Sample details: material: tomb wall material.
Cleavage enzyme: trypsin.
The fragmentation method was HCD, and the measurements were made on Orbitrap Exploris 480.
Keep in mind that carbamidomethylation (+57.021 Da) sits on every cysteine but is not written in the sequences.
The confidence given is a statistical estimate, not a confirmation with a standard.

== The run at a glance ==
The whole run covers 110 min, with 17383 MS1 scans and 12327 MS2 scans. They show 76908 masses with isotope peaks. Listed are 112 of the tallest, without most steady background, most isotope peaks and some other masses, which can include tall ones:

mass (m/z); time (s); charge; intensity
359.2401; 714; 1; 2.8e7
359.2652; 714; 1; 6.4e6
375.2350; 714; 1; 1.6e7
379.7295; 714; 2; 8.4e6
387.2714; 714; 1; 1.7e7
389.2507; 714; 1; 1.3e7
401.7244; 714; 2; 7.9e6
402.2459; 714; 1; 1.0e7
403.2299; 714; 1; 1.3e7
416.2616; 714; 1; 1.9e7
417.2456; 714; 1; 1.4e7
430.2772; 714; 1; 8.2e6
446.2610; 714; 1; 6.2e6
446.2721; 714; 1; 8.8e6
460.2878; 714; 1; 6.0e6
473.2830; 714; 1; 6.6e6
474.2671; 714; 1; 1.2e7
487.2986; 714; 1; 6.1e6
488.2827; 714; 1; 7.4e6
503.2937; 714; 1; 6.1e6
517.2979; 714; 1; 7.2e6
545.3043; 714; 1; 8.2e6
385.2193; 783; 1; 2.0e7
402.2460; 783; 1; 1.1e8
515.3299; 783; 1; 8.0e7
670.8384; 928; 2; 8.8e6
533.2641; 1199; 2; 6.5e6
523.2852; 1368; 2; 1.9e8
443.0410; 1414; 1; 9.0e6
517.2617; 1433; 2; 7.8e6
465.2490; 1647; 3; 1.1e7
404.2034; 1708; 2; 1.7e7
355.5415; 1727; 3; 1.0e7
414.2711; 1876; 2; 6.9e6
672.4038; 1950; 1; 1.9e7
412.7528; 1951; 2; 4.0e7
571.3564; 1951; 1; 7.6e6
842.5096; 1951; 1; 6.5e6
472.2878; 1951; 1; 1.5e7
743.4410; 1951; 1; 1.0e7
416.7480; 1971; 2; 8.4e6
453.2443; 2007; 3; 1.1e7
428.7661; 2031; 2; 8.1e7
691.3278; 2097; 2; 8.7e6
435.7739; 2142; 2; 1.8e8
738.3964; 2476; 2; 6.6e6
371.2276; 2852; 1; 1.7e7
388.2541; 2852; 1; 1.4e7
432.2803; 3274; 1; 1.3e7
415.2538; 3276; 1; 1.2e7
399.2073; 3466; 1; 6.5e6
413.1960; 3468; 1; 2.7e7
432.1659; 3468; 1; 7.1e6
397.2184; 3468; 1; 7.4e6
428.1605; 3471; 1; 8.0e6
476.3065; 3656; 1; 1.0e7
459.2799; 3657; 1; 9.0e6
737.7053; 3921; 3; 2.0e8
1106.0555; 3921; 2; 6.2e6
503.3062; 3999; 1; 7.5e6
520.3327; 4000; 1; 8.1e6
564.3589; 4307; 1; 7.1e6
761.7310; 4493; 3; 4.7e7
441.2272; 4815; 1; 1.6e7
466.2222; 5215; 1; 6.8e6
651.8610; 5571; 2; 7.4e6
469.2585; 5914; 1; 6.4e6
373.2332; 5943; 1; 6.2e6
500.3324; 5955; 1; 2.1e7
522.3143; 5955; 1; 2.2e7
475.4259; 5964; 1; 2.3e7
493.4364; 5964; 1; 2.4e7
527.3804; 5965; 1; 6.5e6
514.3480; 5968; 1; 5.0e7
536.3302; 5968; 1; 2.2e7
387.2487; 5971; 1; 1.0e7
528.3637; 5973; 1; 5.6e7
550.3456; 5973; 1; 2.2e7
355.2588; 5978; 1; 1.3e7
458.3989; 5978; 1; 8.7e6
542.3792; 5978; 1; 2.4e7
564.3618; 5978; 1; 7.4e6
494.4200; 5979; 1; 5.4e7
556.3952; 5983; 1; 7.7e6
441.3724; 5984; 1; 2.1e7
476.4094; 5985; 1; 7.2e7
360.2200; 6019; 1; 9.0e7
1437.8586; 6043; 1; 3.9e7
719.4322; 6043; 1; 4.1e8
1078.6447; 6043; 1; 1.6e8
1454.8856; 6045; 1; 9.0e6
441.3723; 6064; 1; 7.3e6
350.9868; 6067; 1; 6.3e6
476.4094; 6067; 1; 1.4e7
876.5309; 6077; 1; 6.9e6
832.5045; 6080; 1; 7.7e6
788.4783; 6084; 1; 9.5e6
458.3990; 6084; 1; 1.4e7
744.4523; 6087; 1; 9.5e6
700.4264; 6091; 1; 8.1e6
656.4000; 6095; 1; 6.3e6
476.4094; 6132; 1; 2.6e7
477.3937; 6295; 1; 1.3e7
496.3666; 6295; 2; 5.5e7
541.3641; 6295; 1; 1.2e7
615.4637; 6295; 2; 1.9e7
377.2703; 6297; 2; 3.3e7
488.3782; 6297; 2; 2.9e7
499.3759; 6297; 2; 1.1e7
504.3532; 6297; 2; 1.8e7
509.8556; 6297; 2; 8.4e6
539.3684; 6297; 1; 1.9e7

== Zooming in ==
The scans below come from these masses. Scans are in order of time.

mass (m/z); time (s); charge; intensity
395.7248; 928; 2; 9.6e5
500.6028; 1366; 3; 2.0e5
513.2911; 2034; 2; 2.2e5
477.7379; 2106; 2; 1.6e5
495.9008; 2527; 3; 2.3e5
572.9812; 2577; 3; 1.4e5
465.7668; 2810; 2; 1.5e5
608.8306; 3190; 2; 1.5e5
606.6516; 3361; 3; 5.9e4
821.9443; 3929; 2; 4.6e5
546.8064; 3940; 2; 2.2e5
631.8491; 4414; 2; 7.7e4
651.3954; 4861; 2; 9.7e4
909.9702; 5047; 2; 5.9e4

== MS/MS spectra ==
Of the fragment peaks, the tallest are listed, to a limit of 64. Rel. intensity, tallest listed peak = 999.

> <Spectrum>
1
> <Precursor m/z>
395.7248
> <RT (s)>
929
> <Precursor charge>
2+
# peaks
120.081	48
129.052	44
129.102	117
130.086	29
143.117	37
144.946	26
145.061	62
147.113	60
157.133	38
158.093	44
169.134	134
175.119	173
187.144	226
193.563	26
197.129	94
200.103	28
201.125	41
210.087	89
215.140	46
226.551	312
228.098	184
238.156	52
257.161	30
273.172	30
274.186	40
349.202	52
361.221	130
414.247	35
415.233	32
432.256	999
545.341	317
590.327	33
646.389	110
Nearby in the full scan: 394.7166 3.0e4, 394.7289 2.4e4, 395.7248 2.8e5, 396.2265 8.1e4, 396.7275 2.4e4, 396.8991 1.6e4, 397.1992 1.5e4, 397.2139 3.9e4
Shortlist:
* GSTIASVR 99%
What each peak is: 175.119 = y1+, 274.186 = y2+, 361.221 = y3+, 432.256 = y4+, 545.341 = y5+, 273.172 = y5++, 646.389 = y6+, 145.061 = b2+, 158.093 = y1-NH3+, 257.161 = y2-NH3+, 414.247 = y4-H2O+, 415.233 = y4-NH3+, 228.098 = b3-H2O+, 187.144 = internal-TI-CO, 197.129 = internal-TI-H2O, 215.140 = internal-TI

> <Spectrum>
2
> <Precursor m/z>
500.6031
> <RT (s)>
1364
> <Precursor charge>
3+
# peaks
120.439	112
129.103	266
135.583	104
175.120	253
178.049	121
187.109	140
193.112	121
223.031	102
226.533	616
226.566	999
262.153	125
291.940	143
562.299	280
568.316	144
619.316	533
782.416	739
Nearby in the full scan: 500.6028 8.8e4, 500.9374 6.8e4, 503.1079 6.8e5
Shortlist: not identified

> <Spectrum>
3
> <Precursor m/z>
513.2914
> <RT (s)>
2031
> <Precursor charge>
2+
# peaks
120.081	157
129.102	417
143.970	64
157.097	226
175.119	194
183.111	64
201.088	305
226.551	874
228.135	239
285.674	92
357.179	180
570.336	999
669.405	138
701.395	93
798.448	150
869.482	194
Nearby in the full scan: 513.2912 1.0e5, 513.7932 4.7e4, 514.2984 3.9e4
Shortlist:
* GVAEVPLANR 99%
What each peak is: 175.119 = y1+, 570.336 = y5+, 285.674 = y5++, 669.405 = y6+, 798.448 = y7+, 869.482 = y8+, 157.097 = b2+, 228.135 = b3+, 357.179 = b4+, 129.102 = a2+, 201.088 = internal-AE

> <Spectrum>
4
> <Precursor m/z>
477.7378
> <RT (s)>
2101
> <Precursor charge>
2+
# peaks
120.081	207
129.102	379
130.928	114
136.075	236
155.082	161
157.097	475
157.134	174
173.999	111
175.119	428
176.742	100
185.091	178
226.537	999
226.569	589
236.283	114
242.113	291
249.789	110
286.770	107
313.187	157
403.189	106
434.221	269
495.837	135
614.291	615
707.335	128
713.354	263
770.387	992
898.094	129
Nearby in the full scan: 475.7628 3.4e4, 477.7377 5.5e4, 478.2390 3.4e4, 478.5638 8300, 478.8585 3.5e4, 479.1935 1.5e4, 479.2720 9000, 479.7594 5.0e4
Shortlist: no reliable match

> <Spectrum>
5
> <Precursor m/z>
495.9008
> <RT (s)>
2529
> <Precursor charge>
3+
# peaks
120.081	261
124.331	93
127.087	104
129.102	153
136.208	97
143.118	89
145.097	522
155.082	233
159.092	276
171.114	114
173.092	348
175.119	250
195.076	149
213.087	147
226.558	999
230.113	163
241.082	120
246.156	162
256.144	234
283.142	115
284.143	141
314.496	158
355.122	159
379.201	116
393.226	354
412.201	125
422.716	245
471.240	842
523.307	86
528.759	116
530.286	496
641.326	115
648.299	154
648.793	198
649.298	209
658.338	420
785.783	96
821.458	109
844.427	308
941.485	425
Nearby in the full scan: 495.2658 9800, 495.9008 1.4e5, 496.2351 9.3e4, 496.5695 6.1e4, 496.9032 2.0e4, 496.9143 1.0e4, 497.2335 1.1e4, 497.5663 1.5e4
Shortlist:
* ATQEDPWQHFAR 99%
What each peak is: 175.119 = y1+, 246.156 = y2+, 393.226 = y3+, 530.286 = y4+, 658.338 = y5+, 844.427 = y6+, 422.716 = y6++, 941.485 = y7+, 471.240 = y7++, 528.759 = y8++, 173.092 = b2+, 641.326 = y5-NH3+, 648.299 = y10-H2O++, 648.793 = y10-NH3++, 155.082 = b2-H2O+, 283.142 = b3-H2O+, 145.097 = a2+, 213.087 = internal-DP, 230.113 = internal-TQ, 256.144 = internal-PW-CO, 284.143 = internal-PW, 412.201 = internal-PWQ, 120.081 = F immonium, 159.092 = W immonium, 649.298 = y10-NH3++ iso1

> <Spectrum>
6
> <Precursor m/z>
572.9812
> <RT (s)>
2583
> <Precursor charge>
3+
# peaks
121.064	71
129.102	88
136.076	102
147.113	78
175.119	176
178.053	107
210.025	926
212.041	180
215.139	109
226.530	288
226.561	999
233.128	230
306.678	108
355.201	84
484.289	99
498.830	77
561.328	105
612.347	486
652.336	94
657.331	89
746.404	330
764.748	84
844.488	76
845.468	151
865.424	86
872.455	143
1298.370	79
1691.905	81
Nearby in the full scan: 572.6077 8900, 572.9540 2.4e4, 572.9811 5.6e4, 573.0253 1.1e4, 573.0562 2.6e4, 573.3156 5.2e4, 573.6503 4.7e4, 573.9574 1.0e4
Shortlist:
* VRDLQPYVGQTLEAK 99%
What each peak is: 147.113 = y1+, 561.328 = y5+, 746.404 = y7+, 845.468 = y8+, 484.289 = b4+, 612.347 = b5+, 306.678 = b5++, 355.201 = b6++, 872.455 = b7+, 129.102 = y1-H2O+, 136.076 = Y immonium

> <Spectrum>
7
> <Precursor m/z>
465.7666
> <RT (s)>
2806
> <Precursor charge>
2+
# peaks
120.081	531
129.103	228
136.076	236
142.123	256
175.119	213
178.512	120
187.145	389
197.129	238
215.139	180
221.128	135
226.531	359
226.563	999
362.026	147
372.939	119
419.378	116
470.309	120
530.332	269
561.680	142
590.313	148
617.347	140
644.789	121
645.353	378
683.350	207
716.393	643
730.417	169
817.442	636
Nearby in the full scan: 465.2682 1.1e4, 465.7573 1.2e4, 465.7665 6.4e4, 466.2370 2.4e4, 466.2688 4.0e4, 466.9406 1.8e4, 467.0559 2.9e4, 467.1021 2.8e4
Shortlist: unassigned

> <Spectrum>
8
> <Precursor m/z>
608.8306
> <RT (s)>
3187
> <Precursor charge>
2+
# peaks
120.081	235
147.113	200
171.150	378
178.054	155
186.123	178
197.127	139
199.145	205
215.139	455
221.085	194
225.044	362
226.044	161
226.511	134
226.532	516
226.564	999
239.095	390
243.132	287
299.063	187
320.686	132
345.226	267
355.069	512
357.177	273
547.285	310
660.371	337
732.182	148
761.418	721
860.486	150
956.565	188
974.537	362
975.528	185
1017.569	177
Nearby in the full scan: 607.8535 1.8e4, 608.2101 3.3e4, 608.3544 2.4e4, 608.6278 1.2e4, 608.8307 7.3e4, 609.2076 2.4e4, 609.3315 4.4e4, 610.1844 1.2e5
Shortlist:
* LENVTISDLGR 99%
What each peak is: 345.226 = y3+, 547.285 = y5+, 660.371 = y6+, 761.418 = y7+, 860.486 = y8+, 974.537 = y9+, 243.132 = b2+, 357.177 = b3+, 215.139 = a2+

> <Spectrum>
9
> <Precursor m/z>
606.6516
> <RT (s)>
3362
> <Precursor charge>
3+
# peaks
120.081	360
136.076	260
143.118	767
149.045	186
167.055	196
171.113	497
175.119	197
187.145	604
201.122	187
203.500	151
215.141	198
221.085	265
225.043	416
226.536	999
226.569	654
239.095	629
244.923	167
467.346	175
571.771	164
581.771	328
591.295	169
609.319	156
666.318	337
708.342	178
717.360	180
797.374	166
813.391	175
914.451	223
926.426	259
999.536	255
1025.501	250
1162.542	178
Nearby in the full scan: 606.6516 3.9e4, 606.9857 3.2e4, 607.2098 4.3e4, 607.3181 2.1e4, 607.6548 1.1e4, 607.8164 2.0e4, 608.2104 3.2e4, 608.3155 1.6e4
Shortlist:
* GITISIAHVEYQTE[+14.0157]SR 35%
What each peak is: 175.119 = y1+, 797.374 = y6+, 926.426 = y7+, 1025.501 = y8+, 1162.542 = y9+, 581.771 = y9++, 717.360 = y12++, 171.113 = b2+, 708.342 = y12-H2O++, 143.118 = a2+, 136.076 = Y immonium

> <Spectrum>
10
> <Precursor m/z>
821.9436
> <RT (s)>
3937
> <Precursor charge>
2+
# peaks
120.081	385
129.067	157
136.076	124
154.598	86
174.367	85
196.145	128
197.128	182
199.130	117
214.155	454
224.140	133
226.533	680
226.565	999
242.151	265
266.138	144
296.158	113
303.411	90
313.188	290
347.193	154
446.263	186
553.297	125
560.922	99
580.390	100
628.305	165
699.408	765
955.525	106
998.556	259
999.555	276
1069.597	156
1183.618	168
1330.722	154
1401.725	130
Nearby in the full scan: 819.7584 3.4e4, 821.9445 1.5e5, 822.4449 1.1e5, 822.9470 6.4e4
Shortlist:
* QIAFNAGLEPGVVAEK 99%
What each peak is: 347.193 = y3+, 446.263 = y4+, 699.408 = y7+, 998.556 = y10+, 1069.597 = y11+, 1183.618 = y12+, 1330.722 = y13+, 1401.725 = y14+, 242.151 = b2+, 313.188 = b3+, 224.140 = b2-H2O+, 296.158 = b3-NH3+, 628.305 = b6-NH3+, 214.155 = a2+, 129.067 = internal-AG, 553.297 = internal-PGVVAE, 120.081 = F immonium, 999.555 = y10+ iso1

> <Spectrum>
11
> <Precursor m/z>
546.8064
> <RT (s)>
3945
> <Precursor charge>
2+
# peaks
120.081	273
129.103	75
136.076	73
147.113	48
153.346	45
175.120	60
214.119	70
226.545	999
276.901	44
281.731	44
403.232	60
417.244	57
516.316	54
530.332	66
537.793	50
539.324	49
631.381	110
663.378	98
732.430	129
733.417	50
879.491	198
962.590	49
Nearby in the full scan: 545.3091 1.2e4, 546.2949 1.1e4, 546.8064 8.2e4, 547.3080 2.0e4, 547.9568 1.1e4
Shortlist:
* GGVFTTLIER 99%
What each peak is: 175.120 = y1+, 417.244 = y3+, 530.332 = y4+, 631.381 = y5+, 732.430 = y6+, 879.491 = y7+, 214.119 = b3+, 120.081 = F immonium

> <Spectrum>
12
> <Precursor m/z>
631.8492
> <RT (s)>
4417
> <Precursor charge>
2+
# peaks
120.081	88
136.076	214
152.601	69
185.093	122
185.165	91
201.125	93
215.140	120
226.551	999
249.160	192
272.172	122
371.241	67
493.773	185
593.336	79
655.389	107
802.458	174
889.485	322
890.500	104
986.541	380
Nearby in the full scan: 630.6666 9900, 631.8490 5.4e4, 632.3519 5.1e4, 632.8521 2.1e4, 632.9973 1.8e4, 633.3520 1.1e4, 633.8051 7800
Shortlist:
* IYPSFGNLVPR 99%
What each peak is: 272.172 = y2+, 371.241 = y3+, 655.389 = y6+, 802.458 = y7+, 889.485 = y8+, 986.541 = y9+, 493.773 = y9++, 249.160 = a2+, 185.093 = internal-PS, 120.081 = F immonium, 136.076 = Y immonium

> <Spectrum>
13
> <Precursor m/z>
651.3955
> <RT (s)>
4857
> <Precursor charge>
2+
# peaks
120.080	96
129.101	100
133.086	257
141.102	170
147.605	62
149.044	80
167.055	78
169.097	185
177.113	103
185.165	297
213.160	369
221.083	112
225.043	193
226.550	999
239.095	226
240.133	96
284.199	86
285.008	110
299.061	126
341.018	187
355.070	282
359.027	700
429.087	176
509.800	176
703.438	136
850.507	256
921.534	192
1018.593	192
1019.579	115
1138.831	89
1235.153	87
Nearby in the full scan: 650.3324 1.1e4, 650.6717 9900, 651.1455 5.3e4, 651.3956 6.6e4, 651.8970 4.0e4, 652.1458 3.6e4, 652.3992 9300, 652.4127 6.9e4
Shortlist:
* VLAPAFTAITGIK 90%
What each peak is: 703.438 = y7+, 850.507 = y8+, 921.534 = y9+, 1018.593 = y10+, 509.800 = y10++, 213.160 = b2+, 284.199 = b3+, 129.101 = y1-H2O+, 185.165 = a2+, 240.133 = internal-APA, 120.080 = F immonium

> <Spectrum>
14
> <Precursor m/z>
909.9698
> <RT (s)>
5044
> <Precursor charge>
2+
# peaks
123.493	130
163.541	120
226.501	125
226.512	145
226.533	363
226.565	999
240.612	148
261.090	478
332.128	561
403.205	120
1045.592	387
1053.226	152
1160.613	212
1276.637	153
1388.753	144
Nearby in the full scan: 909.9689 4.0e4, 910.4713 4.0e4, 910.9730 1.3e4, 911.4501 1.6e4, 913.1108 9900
Shortlist:
* MEAVLDDPYILINQGK 90%
What each peak is: 1045.592 = y9+, 1160.613 = y10+, 1388.753 = y12+, 261.090 = b2+, 332.128 = b3+

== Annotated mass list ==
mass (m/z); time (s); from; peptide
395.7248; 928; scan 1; GSTIASVR
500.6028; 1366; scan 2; not assigned
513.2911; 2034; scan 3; GVAEVPLANR
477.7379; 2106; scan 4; not assigned
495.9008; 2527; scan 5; ATQEDPWQHFAR
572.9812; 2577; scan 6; VRDLQPYVGQTLEAK
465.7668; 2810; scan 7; not assigned
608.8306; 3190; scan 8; LENVTISDLGR
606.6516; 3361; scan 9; GITISIAHVEYQTE[+14.0157]SR (only a guess)
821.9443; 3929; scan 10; QIAFNAGLEPGVVAEK
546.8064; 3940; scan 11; GGVFTTLIER
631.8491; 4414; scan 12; IYPSFGNLVPR
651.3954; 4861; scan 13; VLAPAFTAITGIK
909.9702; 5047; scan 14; MEAVLDDPYILINQGK